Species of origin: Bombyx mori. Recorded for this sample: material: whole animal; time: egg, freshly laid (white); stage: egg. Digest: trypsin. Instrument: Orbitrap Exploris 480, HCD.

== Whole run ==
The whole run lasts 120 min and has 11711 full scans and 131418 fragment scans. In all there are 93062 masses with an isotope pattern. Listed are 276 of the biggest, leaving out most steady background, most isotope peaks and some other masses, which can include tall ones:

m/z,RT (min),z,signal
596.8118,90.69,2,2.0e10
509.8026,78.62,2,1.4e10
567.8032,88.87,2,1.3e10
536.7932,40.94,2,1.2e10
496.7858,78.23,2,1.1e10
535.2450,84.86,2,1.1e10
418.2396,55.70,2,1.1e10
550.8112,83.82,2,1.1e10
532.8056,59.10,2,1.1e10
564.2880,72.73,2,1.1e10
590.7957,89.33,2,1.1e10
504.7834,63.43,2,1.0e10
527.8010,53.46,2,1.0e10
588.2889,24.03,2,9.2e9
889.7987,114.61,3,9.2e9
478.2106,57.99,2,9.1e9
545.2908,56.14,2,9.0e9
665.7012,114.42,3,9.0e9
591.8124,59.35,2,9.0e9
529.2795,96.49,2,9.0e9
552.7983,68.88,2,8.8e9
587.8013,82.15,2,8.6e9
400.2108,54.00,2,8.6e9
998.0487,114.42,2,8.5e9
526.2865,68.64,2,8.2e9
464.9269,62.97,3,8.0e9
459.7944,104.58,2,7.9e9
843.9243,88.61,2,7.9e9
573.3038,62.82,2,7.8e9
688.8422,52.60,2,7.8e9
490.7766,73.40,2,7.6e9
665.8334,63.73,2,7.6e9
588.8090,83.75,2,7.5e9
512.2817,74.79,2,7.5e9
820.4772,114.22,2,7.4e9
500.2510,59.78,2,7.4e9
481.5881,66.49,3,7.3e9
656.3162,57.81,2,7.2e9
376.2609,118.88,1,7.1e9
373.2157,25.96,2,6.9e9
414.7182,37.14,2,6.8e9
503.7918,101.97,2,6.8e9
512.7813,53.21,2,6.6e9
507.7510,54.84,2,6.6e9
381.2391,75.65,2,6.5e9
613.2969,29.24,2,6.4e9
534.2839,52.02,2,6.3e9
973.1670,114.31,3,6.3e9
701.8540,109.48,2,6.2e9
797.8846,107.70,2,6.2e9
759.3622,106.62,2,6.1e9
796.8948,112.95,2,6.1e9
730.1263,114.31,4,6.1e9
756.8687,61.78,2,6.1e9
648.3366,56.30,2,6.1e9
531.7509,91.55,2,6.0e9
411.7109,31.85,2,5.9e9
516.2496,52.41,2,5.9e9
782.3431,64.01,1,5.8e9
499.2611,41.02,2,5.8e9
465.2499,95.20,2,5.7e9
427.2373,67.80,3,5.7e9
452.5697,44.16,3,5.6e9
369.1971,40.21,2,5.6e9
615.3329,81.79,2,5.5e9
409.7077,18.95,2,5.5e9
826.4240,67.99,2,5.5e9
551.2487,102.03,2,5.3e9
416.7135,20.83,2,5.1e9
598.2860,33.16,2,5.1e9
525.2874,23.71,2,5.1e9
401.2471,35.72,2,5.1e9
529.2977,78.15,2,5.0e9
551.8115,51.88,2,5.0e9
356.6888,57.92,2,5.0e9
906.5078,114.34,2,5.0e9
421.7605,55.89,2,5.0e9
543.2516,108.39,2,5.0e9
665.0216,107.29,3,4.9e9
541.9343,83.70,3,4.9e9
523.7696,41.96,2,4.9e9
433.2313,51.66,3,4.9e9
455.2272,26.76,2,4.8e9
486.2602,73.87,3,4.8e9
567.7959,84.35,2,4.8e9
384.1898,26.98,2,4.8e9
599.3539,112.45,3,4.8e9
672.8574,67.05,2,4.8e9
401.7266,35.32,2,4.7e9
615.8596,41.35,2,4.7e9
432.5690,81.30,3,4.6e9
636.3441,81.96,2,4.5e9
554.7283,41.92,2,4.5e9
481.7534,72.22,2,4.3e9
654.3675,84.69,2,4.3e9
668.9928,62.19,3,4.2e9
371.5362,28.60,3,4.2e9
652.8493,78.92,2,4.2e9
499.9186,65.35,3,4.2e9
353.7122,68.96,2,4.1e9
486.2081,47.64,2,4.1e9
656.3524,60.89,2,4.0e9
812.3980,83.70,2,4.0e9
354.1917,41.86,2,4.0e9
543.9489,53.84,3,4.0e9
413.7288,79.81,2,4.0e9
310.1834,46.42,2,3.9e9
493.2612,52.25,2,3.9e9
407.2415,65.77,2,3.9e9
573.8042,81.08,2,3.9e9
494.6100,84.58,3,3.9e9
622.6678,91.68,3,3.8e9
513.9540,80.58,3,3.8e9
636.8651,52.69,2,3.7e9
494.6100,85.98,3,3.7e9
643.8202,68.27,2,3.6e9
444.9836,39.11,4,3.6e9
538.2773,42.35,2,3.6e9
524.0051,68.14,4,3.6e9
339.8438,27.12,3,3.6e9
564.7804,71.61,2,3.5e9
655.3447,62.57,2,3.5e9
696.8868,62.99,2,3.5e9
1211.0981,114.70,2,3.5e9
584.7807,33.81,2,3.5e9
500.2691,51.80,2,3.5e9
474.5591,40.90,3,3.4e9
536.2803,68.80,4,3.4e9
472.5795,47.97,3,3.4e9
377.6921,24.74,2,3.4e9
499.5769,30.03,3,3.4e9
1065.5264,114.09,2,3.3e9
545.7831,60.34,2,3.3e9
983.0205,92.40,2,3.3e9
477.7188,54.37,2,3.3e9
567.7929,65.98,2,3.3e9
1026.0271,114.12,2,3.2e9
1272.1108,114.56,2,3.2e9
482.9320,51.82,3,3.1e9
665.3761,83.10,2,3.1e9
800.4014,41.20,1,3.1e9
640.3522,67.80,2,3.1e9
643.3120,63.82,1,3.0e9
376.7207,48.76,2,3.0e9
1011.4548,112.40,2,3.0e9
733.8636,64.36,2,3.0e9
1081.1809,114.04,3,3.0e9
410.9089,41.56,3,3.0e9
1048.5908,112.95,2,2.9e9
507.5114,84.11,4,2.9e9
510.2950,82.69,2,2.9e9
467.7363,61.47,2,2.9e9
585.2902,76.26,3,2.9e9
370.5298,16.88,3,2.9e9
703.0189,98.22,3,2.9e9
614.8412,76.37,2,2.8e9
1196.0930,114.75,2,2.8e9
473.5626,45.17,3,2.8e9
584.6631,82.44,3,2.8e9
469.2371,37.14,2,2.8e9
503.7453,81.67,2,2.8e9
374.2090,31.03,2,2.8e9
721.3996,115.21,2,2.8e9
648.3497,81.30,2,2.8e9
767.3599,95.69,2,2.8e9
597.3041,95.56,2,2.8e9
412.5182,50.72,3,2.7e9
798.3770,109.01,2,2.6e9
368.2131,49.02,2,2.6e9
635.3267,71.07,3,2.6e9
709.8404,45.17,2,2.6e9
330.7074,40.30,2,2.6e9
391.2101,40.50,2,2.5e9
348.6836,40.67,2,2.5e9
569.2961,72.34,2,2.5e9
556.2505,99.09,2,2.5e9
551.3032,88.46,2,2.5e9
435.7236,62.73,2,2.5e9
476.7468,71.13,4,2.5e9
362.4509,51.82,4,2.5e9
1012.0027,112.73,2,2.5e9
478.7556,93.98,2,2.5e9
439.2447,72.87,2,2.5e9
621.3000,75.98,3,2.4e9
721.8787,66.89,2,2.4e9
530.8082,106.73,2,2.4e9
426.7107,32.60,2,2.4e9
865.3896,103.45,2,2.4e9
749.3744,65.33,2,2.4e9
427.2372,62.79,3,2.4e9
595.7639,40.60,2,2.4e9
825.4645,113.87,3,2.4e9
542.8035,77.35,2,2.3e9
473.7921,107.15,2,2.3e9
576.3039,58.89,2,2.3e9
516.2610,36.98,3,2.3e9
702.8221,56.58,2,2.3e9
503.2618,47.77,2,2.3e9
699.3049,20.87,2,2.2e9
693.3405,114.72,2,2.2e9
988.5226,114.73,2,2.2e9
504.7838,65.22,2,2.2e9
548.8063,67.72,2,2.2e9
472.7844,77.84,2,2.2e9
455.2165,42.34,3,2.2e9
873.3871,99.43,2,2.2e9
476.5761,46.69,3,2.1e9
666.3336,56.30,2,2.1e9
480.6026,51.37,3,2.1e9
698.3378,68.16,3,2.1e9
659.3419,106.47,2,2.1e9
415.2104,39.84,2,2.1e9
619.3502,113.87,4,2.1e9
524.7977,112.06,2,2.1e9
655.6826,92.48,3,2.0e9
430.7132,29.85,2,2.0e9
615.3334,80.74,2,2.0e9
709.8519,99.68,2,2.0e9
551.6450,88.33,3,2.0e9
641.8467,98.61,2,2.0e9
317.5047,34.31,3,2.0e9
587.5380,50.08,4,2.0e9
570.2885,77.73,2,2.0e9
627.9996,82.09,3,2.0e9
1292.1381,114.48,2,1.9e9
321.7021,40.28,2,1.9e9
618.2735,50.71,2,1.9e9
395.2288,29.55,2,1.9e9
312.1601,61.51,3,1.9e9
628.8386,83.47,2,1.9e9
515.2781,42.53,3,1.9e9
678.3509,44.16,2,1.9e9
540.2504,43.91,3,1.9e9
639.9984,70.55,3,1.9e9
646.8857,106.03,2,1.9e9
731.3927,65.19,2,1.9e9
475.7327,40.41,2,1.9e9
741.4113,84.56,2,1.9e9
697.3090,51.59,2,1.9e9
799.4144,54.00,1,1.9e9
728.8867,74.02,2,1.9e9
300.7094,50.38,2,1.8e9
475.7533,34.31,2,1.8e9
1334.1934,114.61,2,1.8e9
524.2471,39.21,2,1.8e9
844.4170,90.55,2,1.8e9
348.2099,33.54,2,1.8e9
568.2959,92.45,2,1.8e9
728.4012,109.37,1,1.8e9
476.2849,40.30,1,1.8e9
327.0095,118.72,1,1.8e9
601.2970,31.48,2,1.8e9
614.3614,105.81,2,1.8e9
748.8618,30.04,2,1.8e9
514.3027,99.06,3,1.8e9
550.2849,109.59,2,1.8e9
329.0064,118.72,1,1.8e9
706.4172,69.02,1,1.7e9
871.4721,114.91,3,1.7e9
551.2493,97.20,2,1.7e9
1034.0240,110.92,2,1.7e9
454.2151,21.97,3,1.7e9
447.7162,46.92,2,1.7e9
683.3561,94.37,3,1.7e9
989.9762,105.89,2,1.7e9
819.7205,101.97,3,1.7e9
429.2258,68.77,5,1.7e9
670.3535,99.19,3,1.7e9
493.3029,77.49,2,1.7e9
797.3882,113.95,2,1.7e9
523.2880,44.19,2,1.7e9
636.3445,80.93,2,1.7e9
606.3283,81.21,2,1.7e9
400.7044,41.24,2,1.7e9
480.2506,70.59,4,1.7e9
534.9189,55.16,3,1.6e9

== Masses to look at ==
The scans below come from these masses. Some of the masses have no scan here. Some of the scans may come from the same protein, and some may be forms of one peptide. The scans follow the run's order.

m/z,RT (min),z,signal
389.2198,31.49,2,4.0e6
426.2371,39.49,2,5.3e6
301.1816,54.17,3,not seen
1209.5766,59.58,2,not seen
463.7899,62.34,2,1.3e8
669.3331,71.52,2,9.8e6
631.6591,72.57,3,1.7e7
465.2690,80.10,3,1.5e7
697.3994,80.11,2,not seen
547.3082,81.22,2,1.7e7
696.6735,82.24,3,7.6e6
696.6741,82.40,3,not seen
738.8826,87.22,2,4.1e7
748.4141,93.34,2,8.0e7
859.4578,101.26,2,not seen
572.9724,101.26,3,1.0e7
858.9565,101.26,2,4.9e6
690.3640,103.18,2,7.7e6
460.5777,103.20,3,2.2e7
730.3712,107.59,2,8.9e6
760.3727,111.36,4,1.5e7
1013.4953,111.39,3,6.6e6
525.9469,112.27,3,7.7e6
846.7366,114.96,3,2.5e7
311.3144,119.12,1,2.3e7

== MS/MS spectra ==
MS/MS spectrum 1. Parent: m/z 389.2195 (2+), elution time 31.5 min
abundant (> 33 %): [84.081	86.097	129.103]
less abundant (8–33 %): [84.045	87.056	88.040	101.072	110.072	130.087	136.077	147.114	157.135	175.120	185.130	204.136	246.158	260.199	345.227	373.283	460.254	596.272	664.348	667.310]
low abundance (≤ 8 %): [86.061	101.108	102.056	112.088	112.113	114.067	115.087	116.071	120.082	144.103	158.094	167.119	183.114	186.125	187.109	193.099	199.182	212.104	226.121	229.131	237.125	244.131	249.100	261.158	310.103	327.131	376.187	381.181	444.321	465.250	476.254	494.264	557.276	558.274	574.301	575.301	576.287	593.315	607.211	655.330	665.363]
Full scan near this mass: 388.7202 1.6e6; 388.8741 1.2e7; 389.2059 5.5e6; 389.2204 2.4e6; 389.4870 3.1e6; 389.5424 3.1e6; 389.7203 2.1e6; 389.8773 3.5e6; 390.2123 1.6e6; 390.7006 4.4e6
Proposed peptide: LAQGFNK (99%)
Interpreted peaks: 84.045 imm(Q-17); 84.081 imm(K-17); 86.097 imm(L/I); 87.056 imm(N); 101.072 imm(Q); 101.108 imm(K); 120.082 imm(F); 129.103 y1-18; 130.087 y1-17; 147.114 y1; 157.135 a2; 167.119 b2-18; 185.130 b2; 244.131 y2-17; 261.158 y2; 465.250 y4; 576.287 y5-17; 593.315 y5; 664.348 y6
Probably mixed in: KTYTPNDVAR (3+), giving 175.120 y1; 246.158 y2; 345.227 y3; 460.254 y4; 494.264 b4; 574.301 y5

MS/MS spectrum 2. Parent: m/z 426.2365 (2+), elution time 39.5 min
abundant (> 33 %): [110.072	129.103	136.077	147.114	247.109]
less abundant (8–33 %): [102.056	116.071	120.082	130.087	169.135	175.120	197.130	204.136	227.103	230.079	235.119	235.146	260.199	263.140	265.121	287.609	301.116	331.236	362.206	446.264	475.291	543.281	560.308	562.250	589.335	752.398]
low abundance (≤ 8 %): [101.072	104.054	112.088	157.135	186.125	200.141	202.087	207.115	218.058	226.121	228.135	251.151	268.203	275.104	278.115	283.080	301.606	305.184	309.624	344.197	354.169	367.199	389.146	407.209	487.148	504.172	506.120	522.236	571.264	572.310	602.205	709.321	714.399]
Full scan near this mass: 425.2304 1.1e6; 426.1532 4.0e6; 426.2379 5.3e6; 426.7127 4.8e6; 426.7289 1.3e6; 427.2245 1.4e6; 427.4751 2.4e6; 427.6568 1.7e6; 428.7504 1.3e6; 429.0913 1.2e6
Proposed peptide: VYNLGTGK (99%)
Interpreted peaks: 129.103 y1-18; 130.087 y1-17; 136.077 imm(Y); 147.114 y1; 186.125 y2-18; 204.136 y2; 235.146 a2; 263.140 b2; 305.184 y3; 344.197 y4-18; 362.206 y4; 475.291 y5; 572.310 y6-17; 589.335 y6; 752.398 y7

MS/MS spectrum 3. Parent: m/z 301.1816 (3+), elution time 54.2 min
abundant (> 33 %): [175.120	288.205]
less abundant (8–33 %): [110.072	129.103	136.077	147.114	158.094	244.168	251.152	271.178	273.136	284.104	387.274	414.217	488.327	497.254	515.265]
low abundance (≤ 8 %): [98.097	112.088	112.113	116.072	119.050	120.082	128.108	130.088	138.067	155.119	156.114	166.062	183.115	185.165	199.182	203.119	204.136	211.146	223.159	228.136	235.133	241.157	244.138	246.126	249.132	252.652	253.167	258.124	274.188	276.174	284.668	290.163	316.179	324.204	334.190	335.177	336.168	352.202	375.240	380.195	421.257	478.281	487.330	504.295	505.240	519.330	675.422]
Proposed peptide: WNIISLR (90%)
Interpreted peaks: 112.088 imm(R-17); 158.094 y1-17; 175.120 y1; 228.136 internal NI; 271.178 y2-17; 273.136 a2; 284.104 b2-17; 288.205 y2; 375.240 y3; 414.217 b3; 488.327 y4

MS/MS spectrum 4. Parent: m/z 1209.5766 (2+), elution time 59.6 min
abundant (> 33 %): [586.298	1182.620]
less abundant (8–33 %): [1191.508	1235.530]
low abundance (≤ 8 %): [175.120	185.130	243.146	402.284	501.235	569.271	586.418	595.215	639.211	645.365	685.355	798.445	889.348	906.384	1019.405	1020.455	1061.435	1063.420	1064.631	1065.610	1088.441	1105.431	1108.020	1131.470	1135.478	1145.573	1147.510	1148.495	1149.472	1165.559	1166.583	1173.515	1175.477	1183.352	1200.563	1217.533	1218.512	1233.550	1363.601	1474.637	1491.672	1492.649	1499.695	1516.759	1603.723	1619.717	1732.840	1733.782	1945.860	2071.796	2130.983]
Proposed peptide: IAVSDAQLQQNNDEMDQDRVK at M+1 (85%)
Interpreted peaks: 185.130 b2; 402.284 y3; 645.365 y5; 685.355 b7; 798.445 b8; 1108.020 y19-18^2+; 1200.563 p-17^2+; 1363.601 y11; 1474.637 y12-17; 1491.672 y12; 1619.717 y13

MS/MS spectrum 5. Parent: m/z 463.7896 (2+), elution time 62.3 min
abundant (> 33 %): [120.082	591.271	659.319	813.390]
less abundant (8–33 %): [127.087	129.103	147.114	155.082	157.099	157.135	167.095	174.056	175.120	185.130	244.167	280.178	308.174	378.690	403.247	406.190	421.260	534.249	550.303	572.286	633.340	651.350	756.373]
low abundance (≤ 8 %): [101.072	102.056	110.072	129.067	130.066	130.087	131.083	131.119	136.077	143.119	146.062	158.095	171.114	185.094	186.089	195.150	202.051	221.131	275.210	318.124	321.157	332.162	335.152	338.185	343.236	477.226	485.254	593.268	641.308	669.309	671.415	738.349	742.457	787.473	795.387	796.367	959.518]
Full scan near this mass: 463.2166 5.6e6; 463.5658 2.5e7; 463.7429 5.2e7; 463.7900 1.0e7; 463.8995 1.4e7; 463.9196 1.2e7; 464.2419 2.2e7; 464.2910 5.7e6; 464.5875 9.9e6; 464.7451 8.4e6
Proposed peptide: LAASIQVPK (90%)
Interpreted peaks: 101.072 imm(Q); 129.103 y1-18; 130.087 y1-17; 147.114 y1; 157.135 a2; 185.130 b2; 244.167 y2; 343.236 y3; 671.415 y6; 742.457 y7
Probably mixed in: IGPSSFYR (2+), giving 171.114 b2; 175.120 y1; 338.185 y2; 485.254 y3; 572.286 y4; 659.319 y5; 756.373 y6; 813.390 y7

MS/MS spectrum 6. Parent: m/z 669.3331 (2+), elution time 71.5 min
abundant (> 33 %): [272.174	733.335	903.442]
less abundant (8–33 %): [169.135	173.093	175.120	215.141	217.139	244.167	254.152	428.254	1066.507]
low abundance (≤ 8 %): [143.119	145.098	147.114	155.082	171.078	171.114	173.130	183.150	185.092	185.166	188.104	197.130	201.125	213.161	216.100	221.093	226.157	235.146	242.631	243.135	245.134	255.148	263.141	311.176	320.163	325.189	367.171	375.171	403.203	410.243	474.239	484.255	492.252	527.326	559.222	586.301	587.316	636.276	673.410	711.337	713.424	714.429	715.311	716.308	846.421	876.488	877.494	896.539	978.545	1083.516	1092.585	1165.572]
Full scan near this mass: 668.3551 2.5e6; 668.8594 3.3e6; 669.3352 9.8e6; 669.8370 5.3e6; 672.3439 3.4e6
Proposed peptide: ATVYGIPSC[Carbamidomethyl]VDR (99%)
Interpreted peaks: 143.119 internal GI-28; 145.098 a2; 155.082 b2-18; 171.114 internal GI; 173.093 b2; 173.130 internal TV-28; 175.120 y1; 185.092 internal PS; 201.125 internal TV; 221.093 internal YG; 235.146 internal VY-28; 244.167 a3; 254.152 b3-18; 263.141 internal VY; 320.163 internal VYG; 367.171 y6^2+; 474.239 b5-18; 492.252 b5; 559.222 internal PSC[Carbamidomethyl]VD; 636.276 y5; 716.308 y6-17; 733.335 y6; 846.421 y7; 903.442 y8; 1066.507 y9; 1165.572 y10

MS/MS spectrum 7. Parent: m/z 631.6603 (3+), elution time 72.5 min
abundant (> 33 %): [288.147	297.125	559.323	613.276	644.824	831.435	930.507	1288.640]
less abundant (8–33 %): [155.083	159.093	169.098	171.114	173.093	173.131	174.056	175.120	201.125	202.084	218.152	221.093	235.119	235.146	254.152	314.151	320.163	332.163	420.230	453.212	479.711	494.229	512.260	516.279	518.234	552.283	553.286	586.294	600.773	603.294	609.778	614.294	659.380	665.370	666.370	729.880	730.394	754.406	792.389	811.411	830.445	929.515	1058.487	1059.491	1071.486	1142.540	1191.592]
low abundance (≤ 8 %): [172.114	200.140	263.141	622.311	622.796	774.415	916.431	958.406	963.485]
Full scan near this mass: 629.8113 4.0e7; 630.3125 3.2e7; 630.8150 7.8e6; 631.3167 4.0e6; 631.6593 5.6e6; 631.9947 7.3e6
Against scan 6, the neutral mass is about 555.31 Da heavier. The peaks in common include that scan's b2. Moved by the same mass, divided by the ion's charge: scan 6's y5 to 1191.592 (y10 here), y6 to 1288.640 (y11 here), y6^2+ to 644.824 (y11^2+ here).
Proposed peptide: ATVYGIPSC[Carbamidomethyl]VDRENIAK (90%)
Interpreted peaks: 155.083 b2-18; 173.093 b2; 200.140 y2-18; 201.125 y2-17; 218.152 y2; 254.152 b3-18; 320.163 internal VYG; 644.824 y11^2+; 729.880 y13^2+; 811.411 y14^2+; 1191.592 y10; 1288.640 y11

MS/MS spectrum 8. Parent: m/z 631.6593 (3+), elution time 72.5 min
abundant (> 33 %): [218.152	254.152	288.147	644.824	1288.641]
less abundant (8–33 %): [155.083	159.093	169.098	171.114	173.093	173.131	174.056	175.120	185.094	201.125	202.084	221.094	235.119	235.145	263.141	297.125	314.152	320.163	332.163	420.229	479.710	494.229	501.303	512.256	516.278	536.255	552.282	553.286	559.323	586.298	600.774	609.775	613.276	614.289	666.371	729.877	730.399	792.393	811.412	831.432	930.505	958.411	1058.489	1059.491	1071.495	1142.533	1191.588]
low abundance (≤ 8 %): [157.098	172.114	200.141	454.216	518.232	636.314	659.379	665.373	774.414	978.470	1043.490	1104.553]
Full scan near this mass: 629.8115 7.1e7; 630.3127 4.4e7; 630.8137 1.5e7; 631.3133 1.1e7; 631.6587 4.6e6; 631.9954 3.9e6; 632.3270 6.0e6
The same precursor as scan 7 and at about the same time. Recurring here: that scan's b2, y2, y10, y11, y11^2+, y13^2+ and y14^2+.
Proposed peptide: ATVYGIPSC[Carbamidomethyl]VDRENIAK (90%)
Interpreted peaks: 155.083 b2-18; 173.093 b2; 200.141 y2-18; 201.125 y2-17; 218.152 y2; 254.152 b3-18; 320.163 internal VYG; 636.314 y11-17^2+; 644.824 y11^2+; 729.877 y13^2+; 811.412 y14^2+; 1104.553 y9; 1191.588 y10; 1288.641 y11

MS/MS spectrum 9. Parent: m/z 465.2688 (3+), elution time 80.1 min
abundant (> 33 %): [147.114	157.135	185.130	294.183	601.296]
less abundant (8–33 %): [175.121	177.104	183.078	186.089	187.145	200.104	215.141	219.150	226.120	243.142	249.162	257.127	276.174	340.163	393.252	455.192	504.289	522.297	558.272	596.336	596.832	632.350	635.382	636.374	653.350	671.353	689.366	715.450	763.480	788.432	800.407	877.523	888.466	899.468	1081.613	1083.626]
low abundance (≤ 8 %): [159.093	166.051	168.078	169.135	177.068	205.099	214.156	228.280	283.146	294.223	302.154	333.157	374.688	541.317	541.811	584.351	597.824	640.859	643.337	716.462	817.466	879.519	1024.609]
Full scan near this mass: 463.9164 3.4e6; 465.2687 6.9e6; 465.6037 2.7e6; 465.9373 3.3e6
Relative to scan 1, this peptide measures about 616.36 Da heavier. The peaks in common include scan 1's b2 and y1. Shifted by that mass: scan 1's y2 to 877.523 (y7 here), y4 to 1081.613 (y9 here).
Proposed peptide: LAQGFNKLEVFK (99%)
Interpreted peaks: 147.114 y1; 157.135 a2; 177.104 internal GF-28; 185.130 b2; 186.089 internal QG; 200.104 internal AQ; 205.099 internal GF; 257.127 internal AQG; 276.174 y2-18; 294.183 y2; 333.157 internal QGF; 393.252 y3; 504.289 y4-18; 522.297 y4; 541.811 b10-18^2+; 596.336 y10-18^2+; 596.832 y10-17^2+; 632.350 y11-17^2+; 635.382 y5; 640.859 y11^2+; 763.480 y6; 877.523 y7; 1081.613 y9

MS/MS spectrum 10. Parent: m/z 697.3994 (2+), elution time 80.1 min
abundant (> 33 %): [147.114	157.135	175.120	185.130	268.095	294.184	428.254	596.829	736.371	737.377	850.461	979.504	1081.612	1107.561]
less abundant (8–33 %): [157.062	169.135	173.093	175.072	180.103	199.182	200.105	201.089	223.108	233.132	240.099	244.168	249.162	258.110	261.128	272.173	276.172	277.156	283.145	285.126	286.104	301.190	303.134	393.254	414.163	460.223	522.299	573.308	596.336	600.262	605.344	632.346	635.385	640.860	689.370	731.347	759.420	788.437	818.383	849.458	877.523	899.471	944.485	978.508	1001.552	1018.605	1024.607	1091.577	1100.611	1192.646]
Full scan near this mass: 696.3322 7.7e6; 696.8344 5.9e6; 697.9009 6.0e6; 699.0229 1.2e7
The same neutral mass as scan 9, at another charge and at about the same time. Recurring here: scan 9's y1, y2, y3, y4, y5, y7, y9 and y11^2+.
Proposed peptide: LAQGFNKLEVFK (99%)
Interpreted peaks: 147.114 y1; 157.135 a2; 185.130 b2; 276.172 y2-18; 277.156 y2-17; 294.184 y2; 393.254 y3; 522.299 y4; 596.336 y10-18^2+; 596.829 y10-17^2+; 605.344 y10^2+; 632.346 y11-17^2+; 635.385 y5; 640.860 y11^2+; 759.420 b7; 877.523 y7; 1001.552 b9; 1024.607 y8; 1081.612 y9; 1100.611 b10; 1192.646 y10-17

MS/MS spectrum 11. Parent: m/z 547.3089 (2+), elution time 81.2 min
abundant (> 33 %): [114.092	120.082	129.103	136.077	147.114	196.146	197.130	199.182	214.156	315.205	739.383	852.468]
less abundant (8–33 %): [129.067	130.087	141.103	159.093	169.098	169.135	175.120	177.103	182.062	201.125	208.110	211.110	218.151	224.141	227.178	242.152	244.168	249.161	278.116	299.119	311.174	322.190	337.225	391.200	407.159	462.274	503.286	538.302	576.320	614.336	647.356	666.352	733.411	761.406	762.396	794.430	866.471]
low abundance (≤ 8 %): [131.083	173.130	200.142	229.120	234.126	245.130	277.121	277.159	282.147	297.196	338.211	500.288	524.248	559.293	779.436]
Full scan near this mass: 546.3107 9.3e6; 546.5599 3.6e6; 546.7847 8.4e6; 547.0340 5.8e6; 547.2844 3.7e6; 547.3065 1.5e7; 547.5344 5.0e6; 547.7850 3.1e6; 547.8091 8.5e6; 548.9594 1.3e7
Proposed peptide: QLLYNFPAK (99%)
Interpreted peaks: 120.082 imm(F); 129.103 y1-18; 130.087 y1-17; 136.077 imm(Y); 141.103 internal PA-28; 147.114 y1; 169.098 internal PA; 200.142 y2-18; 201.125 y2-17; 214.156 a2; 218.151 y2; 224.141 b2-18; 242.152 b2; 245.130 internal FP; 249.161 internal LY-28; 277.159 internal LY; 278.116 internal YN; 297.196 y3-18; 315.205 y3; 337.225 b3-18; 338.211 b3-17; 391.200 internal LYN; 462.274 y4; 500.288 b4-18; 538.302 p-18^2+; 559.293 y5-17; 576.320 y5; 614.336 b5-18; 739.383 y6; 761.406 b6-18; 852.468 y7
Probably mixed in: IISLYGGEIK (2+), giving 227.178 b2; 503.286 y5; 666.352 y6; 779.436 y7; 866.471 y8

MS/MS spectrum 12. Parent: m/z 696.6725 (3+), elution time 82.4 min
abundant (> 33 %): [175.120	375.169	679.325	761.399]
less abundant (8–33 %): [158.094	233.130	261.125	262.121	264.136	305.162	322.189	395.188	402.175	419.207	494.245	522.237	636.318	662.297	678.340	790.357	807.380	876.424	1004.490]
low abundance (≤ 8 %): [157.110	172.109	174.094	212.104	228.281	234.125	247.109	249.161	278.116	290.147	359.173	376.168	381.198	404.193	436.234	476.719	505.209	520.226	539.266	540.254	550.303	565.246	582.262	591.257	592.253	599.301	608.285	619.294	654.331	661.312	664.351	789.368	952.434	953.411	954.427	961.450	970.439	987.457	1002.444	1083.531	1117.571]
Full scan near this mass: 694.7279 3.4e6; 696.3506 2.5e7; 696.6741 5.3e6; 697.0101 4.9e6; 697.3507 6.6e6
Proposed peptide: QAAEHAAQYLQDPNFLDR at M+1 (99%)
Interpreted peaks: 157.110 y1-18; 158.094 y1-17; 172.109 a2; 175.120 y1; 212.104 internal PN; 234.125 internal NF-28; 262.121 internal NF; 290.147 y2; 359.173 internal PNF; 381.198 y6^2+; 395.188 b8-18^2+; 404.193 b8^2+; 476.719 b9-18^2+; 520.226 b5-17; 550.303 y4; 591.257 b6-17; 608.285 b6; 661.312 b7-18; 662.297 b7-17; 664.351 y5; 679.325 b7; 761.399 y6; 789.368 b8-18; 790.357 b8-17; 807.380 b8; 876.424 y7; 952.434 b9-18; 953.411 b9-17; 970.439 b9; 987.457 y8-17; 1004.490 y8; 1083.531 b10; 1117.571 y9

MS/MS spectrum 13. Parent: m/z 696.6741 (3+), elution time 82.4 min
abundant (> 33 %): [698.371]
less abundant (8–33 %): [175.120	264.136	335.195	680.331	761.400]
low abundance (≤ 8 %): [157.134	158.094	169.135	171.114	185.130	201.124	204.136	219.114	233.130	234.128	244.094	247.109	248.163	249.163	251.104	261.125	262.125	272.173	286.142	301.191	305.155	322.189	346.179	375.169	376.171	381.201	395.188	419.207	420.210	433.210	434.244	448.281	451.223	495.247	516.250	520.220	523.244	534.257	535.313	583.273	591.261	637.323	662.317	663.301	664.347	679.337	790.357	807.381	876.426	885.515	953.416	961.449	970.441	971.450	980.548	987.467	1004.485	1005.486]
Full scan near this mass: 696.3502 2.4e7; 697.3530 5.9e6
Proposed peptide: QAAEHAAQYLQDPNFLDR at M+1 (90%)
Interpreted peaks: 158.094 y1-17; 175.120 y1; 381.201 y6^2+; 395.188 b8-18^2+; 520.220 b5-17; 591.261 b6-17; 664.347 y5; 761.400 y6; 790.357 b8-17; 807.381 b8; 876.426 y7; 953.416 b9-17; 970.441 b9; 971.450 b9 isotope; 987.467 y8-17; 1004.485 y8; 1005.486 y8 isotope

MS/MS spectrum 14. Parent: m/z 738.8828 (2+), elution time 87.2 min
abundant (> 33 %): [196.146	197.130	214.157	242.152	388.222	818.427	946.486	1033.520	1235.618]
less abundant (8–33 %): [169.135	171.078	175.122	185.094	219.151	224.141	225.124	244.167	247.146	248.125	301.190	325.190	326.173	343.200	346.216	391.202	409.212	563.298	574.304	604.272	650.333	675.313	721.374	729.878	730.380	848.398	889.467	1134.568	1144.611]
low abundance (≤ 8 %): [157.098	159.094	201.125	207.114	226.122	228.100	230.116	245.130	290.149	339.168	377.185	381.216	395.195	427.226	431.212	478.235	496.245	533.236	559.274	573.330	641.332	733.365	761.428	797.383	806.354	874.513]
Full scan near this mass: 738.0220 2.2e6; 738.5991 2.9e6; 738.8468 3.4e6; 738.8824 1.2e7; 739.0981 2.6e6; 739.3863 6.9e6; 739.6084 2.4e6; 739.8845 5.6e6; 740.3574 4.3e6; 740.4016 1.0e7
Proposed peptide: QLTTSGAPFWSGPK (99%)
Interpreted peaks: 159.094 imm(W); 214.157 a2; 224.141 b2-18; 225.124 b2-17; 226.122 internal GAP; 242.152 b2; 244.167 y2; 245.130 internal PF; 301.190 y3; 325.190 b3-18; 326.173 b3-17; 343.200 b3; 388.222 y4; 427.226 b4-17; 431.212 internal PFW; 559.274 y11-17^2+; 574.304 y5; 641.332 b7-18; 721.374 y6; 729.878 p-18^2+; 730.380 p-18^2+ isotope; 818.427 y7; 889.467 y8; 946.486 y9; 1033.520 y10; 1134.568 y11; 1235.618 y12

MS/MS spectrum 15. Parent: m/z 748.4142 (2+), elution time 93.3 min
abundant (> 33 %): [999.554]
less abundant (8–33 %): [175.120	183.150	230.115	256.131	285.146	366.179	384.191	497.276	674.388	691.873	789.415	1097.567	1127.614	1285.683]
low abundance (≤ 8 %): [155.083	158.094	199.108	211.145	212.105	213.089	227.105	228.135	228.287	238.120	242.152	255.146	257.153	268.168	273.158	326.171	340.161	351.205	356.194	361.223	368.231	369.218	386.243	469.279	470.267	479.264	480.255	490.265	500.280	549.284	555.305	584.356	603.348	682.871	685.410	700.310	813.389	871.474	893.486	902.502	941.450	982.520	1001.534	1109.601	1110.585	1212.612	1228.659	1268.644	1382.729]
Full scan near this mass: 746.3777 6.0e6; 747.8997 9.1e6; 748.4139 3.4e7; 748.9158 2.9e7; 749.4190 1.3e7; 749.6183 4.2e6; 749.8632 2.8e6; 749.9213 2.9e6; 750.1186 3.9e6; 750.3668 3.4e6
Proposed peptide: LPGTQPLDAIESVR (99%)
Interpreted peaks: 155.083 internal PG; 158.094 y1-17; 175.120 y1; 183.150 a2; 211.145 b2; 212.105 internal TQ-18; 230.115 internal TQ; 238.120 internal PGT-18; 256.131 internal PGT; 268.168 b3; 326.171 internal PLD; 351.205 b4-18; 361.223 y3; 369.218 b4; 384.191 internal PGTQ; 469.279 a5; 479.264 b5-18; 480.255 b5-17; 490.265 y4; 497.276 b5; 500.280 y9^2+; 555.305 y10-18^2+; 603.348 y5; 674.388 y6; 682.871 y13-18^2+; 691.873 y13^2+; 789.415 y7; 893.486 b9; 902.502 y8; 982.520 y9-17; 999.554 y9; 1109.601 y10-18; 1110.585 y10-17; 1127.614 y10; 1228.659 y11; 1268.644 y12-17; 1285.683 y12; 1382.729 y13

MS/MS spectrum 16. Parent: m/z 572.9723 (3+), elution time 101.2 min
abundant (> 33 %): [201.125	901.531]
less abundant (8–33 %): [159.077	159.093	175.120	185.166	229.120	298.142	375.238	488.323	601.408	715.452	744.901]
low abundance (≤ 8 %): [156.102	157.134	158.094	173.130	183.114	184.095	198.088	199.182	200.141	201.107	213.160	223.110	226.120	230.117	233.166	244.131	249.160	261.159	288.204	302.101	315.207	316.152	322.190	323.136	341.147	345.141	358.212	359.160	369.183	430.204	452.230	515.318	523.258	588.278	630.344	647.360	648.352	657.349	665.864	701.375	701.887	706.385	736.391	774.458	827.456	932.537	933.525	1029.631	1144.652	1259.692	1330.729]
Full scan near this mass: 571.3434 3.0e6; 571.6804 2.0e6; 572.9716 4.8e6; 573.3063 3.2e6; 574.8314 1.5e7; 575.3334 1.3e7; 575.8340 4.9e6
Against scan 3, the neutral mass is about 815.37 Da heavier. Recurring here: that scan's y1, y2, y3 and y4.
Proposed peptide: DLSAADDKWNIISLR (99%)
Interpreted peaks: 158.094 y1-17; 159.077 internal SA; 159.093 imm(W); 175.120 y1; 201.125 a2; 229.120 b2; 230.117 internal SAA; 244.131 internal DK; 288.204 y2; 298.142 b3-18; 302.101 internal ADD; 316.152 b3; 345.141 internal SAAD; 358.212 y3-17; 359.160 internal DDK; 369.183 b4-18; 375.238 y3; 488.323 y4; 515.318 y8^2+; 601.408 y5; 630.344 y10^2+; 657.349 y11-17^2+; 665.864 y11^2+; 715.452 y6; 736.391 y13-17^2+; 744.901 y13^2+; 901.531 y7; 1029.631 y8; 1144.652 y9; 1259.692 y10; 1330.729 y11

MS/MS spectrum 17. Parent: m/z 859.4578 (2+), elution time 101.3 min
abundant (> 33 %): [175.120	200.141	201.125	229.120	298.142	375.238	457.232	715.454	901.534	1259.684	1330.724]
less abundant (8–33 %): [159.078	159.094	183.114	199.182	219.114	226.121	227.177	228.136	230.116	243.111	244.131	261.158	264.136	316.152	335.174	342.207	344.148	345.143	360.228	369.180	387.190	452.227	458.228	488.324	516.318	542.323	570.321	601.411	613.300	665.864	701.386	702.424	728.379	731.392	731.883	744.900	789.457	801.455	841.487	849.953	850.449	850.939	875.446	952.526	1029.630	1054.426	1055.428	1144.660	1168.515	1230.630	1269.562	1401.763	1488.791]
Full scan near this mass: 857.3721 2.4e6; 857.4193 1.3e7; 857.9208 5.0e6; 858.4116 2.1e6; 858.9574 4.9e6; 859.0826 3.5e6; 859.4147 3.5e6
Proposed peptide: DLSAADDKWNIISLR at M+1 (99%)
Interpreted peaks: 159.078 internal SA; 159.094 imm(W); 175.120 y1; 199.182 internal II-28; 200.141 internal NI-28; 201.125 a2; 227.177 internal II; 228.136 internal NI; 229.120 b2; 230.116 internal SAA; 244.131 internal DK; 298.142 b3-18; 316.152 b3; 345.143 internal SAAD; 369.180 b4-18; 375.238 y3; 387.190 b4; 458.228 b5; 488.324 y4; 601.411 y5; 665.864 y11^2+; 701.386 y12^2+; 715.454 y6; 744.900 y13^2+; 849.953 p-18^2+; 850.449 p-17^2+; 901.534 y7; 1029.630 y8; 1144.660 y9; 1259.684 y10; 1330.724 y11; 1401.763 y12; 1488.791 y13

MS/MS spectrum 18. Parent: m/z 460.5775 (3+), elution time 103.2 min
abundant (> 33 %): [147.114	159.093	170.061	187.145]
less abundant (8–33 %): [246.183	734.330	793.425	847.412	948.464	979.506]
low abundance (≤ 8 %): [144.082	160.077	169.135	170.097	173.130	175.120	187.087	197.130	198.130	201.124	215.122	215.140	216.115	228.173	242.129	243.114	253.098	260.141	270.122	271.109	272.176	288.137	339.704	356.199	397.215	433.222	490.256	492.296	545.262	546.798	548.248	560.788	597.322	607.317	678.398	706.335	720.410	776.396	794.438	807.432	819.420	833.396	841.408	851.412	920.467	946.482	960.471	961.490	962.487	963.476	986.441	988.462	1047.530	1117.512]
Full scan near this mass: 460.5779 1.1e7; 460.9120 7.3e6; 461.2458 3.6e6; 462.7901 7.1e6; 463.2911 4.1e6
Proposed peptide: WTLWDRFEVK (99%)
Interpreted peaks: 147.114 y1; 159.093 imm(W); 187.145 internal TL-28; 197.130 internal TL-18; 215.140 internal TL; 228.173 y2-18; 246.183 y2; 260.141 a2; 270.122 b2-18; 288.137 b2; 339.704 y5^2+; 397.215 y6^2+; 433.222 internal RFE; 490.256 y7^2+; 546.798 y8^2+; 548.248 internal DRFE; 597.322 y9^2+; 678.398 y5; 776.396 y6-17; 793.425 y6; 841.408 b6-17; 961.490 y7-18; 962.487 y7-17; 979.506 y7; 1117.512 b8-17

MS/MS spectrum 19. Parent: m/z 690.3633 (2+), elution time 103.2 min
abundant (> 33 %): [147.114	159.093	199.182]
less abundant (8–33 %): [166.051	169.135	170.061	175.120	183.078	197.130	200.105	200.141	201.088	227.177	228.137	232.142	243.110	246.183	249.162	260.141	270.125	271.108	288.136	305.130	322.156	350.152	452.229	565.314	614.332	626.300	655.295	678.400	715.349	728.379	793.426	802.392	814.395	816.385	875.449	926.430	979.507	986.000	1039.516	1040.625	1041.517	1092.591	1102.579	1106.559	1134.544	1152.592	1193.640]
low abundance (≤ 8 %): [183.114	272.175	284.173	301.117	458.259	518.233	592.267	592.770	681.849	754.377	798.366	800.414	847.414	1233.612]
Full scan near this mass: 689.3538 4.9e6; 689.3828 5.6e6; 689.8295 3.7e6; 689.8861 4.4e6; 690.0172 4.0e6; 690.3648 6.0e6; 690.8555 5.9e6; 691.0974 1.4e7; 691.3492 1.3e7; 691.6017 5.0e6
Same neutral mass as scan 18, in a different charge state and at about the same time. Shared peaks include scan 18's b2, y1, y2, y5, y6 and y7.
Proposed peptide: WTLWDRFEVK (99%)
Interpreted peaks: 147.114 y1; 159.093 imm(W); 246.183 y2; 260.141 a2; 270.125 b2-18; 288.136 b2; 678.400 y5; 681.849 p-17^2+; 793.426 y6; 979.507 y7; 1092.591 y8; 1134.544 b8; 1193.640 y9; 1233.612 b9

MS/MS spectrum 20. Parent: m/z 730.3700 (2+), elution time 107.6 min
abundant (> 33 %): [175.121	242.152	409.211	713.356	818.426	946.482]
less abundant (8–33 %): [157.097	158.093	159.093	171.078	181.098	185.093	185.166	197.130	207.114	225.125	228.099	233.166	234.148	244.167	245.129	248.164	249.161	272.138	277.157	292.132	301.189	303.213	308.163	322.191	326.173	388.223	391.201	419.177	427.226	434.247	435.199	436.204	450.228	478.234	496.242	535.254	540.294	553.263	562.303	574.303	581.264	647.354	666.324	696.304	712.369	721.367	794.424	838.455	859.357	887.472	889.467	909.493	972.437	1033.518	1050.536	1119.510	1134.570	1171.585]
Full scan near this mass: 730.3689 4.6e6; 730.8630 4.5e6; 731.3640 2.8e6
Against scan 14, this peptide measures about 17.03 Da lighter. The peaks in common include scan 14's y4, y5, y6, y7, y8, y9, y10 and y11. Shifted by that mass: that scan's b2 to 225.125, b3 to 326.173.
Proposed peptide: [Gln->pyro-Glu]-QLTTSGAPFWSGPK (99%)
Interpreted peaks: 159.093 imm(W); 197.130 a2; 207.114 b2-18; 225.125 b2; 244.167 y2; 245.129 internal PF; 301.189 y3; 308.163 b3-18; 326.173 b3; 388.223 y4; 409.211 b4-18; 427.226 b4; 496.242 b5-18; 553.263 b6-18; 574.303 y5; 721.367 y6; 818.426 y7; 889.467 y8; 946.482 y9; 1033.518 y10; 1134.570 y11

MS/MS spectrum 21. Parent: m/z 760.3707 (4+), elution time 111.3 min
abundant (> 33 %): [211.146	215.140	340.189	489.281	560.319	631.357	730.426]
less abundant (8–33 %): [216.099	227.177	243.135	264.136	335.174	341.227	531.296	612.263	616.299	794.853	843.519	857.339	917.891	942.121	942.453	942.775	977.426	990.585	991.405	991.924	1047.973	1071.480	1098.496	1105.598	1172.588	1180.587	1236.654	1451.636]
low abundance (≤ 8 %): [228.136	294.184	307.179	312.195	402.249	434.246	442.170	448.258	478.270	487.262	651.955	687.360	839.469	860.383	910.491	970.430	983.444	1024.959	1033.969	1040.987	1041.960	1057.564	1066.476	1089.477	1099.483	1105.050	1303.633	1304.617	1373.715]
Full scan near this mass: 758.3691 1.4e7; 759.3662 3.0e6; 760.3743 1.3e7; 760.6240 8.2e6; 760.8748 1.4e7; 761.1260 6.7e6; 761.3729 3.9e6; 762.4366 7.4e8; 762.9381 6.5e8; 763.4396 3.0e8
Proposed peptide: ITPLEFEKDDDTNFHMDFIVAASNLR (99%)
Interpreted peaks: 211.146 internal PL; 215.140 b2; 216.099 internal TN; 228.136 internal NL; 243.135 internal LE; 294.184 b3-18; 307.179 y6-18^2+; 312.195 b3; 340.189 internal PLE; 402.249 y3; 487.262 internal PLEF; 489.281 y4; 560.319 y5; 616.299 internal PLEFE; 631.357 y6; 687.360 y12^2+; 730.426 y7; 843.519 y8; 942.121 y24^3+; 942.453 y24^3+ isotope; 990.585 y9; 1024.959 b17^2+; 1040.987 y18^2+; 1089.477 b18-18^2+; 1098.496 b18^2+; 1105.598 y10; 1236.654 y11; 1303.633 b11; 1373.715 y12

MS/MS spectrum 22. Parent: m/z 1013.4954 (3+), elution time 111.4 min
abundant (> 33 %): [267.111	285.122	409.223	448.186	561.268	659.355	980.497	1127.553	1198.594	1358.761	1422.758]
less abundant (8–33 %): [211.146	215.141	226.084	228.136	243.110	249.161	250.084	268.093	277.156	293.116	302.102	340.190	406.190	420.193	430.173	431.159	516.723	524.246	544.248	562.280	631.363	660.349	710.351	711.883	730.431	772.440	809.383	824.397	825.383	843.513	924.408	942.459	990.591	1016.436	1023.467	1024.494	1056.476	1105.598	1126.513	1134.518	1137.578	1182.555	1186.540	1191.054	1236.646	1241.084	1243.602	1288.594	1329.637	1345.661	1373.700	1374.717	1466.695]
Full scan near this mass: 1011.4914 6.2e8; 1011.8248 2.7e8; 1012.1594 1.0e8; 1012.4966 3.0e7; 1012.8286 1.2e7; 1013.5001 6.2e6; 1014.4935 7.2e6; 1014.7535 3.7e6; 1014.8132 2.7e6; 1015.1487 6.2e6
Same neutral mass as scan 21, in a different charge state and at about the same time. The peaks in common include scan 21's b2, y6, y7, y8, y9, y10, y11 and y12.
Proposed peptide: ITPLEFEKDDDTNFHMDFIVAASNLR (90%)
Interpreted peaks: 215.141 b2; 631.363 y6; 730.431 y7; 809.383 y14-17^2+; 824.397 b14-18^2+; 843.513 y8; 990.591 y9; 1016.436 b17-17^2+; 1105.598 y10; 1236.646 y11; 1373.700 y12

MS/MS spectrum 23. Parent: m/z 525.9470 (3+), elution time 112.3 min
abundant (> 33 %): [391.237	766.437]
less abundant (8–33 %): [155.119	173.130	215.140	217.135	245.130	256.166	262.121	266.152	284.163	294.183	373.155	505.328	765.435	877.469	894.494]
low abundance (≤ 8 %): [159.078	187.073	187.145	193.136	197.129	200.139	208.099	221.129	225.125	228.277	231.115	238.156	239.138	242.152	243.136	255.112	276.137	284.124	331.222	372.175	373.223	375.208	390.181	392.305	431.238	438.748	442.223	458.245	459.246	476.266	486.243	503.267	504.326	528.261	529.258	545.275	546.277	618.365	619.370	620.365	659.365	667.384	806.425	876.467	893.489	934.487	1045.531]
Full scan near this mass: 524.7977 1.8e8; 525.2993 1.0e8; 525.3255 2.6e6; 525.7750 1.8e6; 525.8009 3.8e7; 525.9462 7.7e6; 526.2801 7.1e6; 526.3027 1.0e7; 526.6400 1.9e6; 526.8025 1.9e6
Proposed peptide: GEITLQQFLDHFK (90%)
Interpreted peaks: 159.078 a2; 187.073 b2; 294.183 y2; 431.238 y3; 528.261 y4-18; 546.277 y4; 806.425 y6; 934.487 y7

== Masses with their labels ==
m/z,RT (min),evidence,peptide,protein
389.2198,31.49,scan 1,LAQGFNK,E1 ubiquitin-activating enzyme (A0A8R2AJ07)
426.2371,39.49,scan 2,VYNLGTGK,UDP-glucose 4-epimerase (A0A8R2M494)
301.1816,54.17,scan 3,WNIISLR,UDP-glucose 4-epimerase (A0A8R2M494)
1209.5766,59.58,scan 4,IAVSDAQLQQNNDEMDQDRVK at M+1,E1 ubiquitin-activating enzyme (A0A8R2AJ07)
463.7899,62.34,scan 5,LAASIQVPK,E1 ubiquitin-activating enzyme (A0A8R2AJ07)
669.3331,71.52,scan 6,ATVYGIPSC[Carbamidomethyl]VDR,E1 ubiquitin-activating enzyme (A0A8R2AJ07)
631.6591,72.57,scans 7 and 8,ATVYGIPSC[Carbamidomethyl]VDRENIAK,E1 ubiquitin-activating enzyme (A0A8R2AJ07)
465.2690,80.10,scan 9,LAQGFNKLEVFK,E1 ubiquitin-activating enzyme (A0A8R2AJ07)
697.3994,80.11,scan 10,LAQGFNKLEVFK,E1 ubiquitin-activating enzyme (A0A8R2AJ07)
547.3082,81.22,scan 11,QLLYNFPAK,E1 ubiquitin-activating enzyme (A0A8R2AJ07)
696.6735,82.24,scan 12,QAAEHAAQYLQDPNFLDR at M+1,E1 ubiquitin-activating enzyme (A0A8R2AJ07)
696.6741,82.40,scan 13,QAAEHAAQYLQDPNFLDR at M+1,E1 ubiquitin-activating enzyme (A0A8R2AJ07)
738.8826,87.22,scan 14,QLTTSGAPFWSGPK,E1 ubiquitin-activating enzyme (A0A8R2AJ07)
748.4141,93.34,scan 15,LPGTQPLDAIESVR,E1 ubiquitin-activating enzyme (A0A8R2AJ07)
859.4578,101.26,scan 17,DLSAADDKWNIISLR at M+1,UDP-glucose 4-epimerase (A0A8R2M494)
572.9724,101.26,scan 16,DLSAADDKWNIISLR,UDP-glucose 4-epimerase (A0A8R2M494)
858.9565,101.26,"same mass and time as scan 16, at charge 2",DLSAADDKWNIISLR,UDP-glucose 4-epimerase (A0A8R2M494)
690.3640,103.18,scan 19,WTLWDRFEVK,E1 ubiquitin-activating enzyme (A0A8R2AJ07)
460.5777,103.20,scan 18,WTLWDRFEVK,E1 ubiquitin-activating enzyme (A0A8R2AJ07)
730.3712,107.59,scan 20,[Gln->pyro-Glu]-QLTTSGAPFWSGPK,E1 ubiquitin-activating enzyme (A0A8R2AJ07)
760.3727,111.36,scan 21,ITPLEFEKDDDTNFHMDFIVAASNLR,E1 ubiquitin-activating enzyme (A0A8R2AJ07)
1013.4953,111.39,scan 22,ITPLEFEKDDDTNFHMDFIVAASNLR,E1 ubiquitin-activating enzyme (A0A8R2AJ07)
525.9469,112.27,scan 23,GEITLQQFLDHFK,E1 ubiquitin-activating enzyme (A0A8R2AJ07)
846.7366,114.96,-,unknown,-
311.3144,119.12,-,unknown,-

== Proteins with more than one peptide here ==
- Scans 1, 4, 5, 6, 7, 8, 9, 10, 11, 12, 13, 14, 15, 18, 19, 20, 21, 22 and 23: 13 peptides of E1 ubiquitin-activating enzyme (A0A8R2AJ07). These scans cover residues 650-667, 671-684, 715-737, 764-789, 798-818, 835-860, 903-914 and 943-965 of its 1043 residues.
- Scans 2, 3, 16 and 17: 3 peptides of UDP-glucose 4-epimerase (A0A8R2M494). These scans cover residues 171-185 and 268-275 of its 361 residues.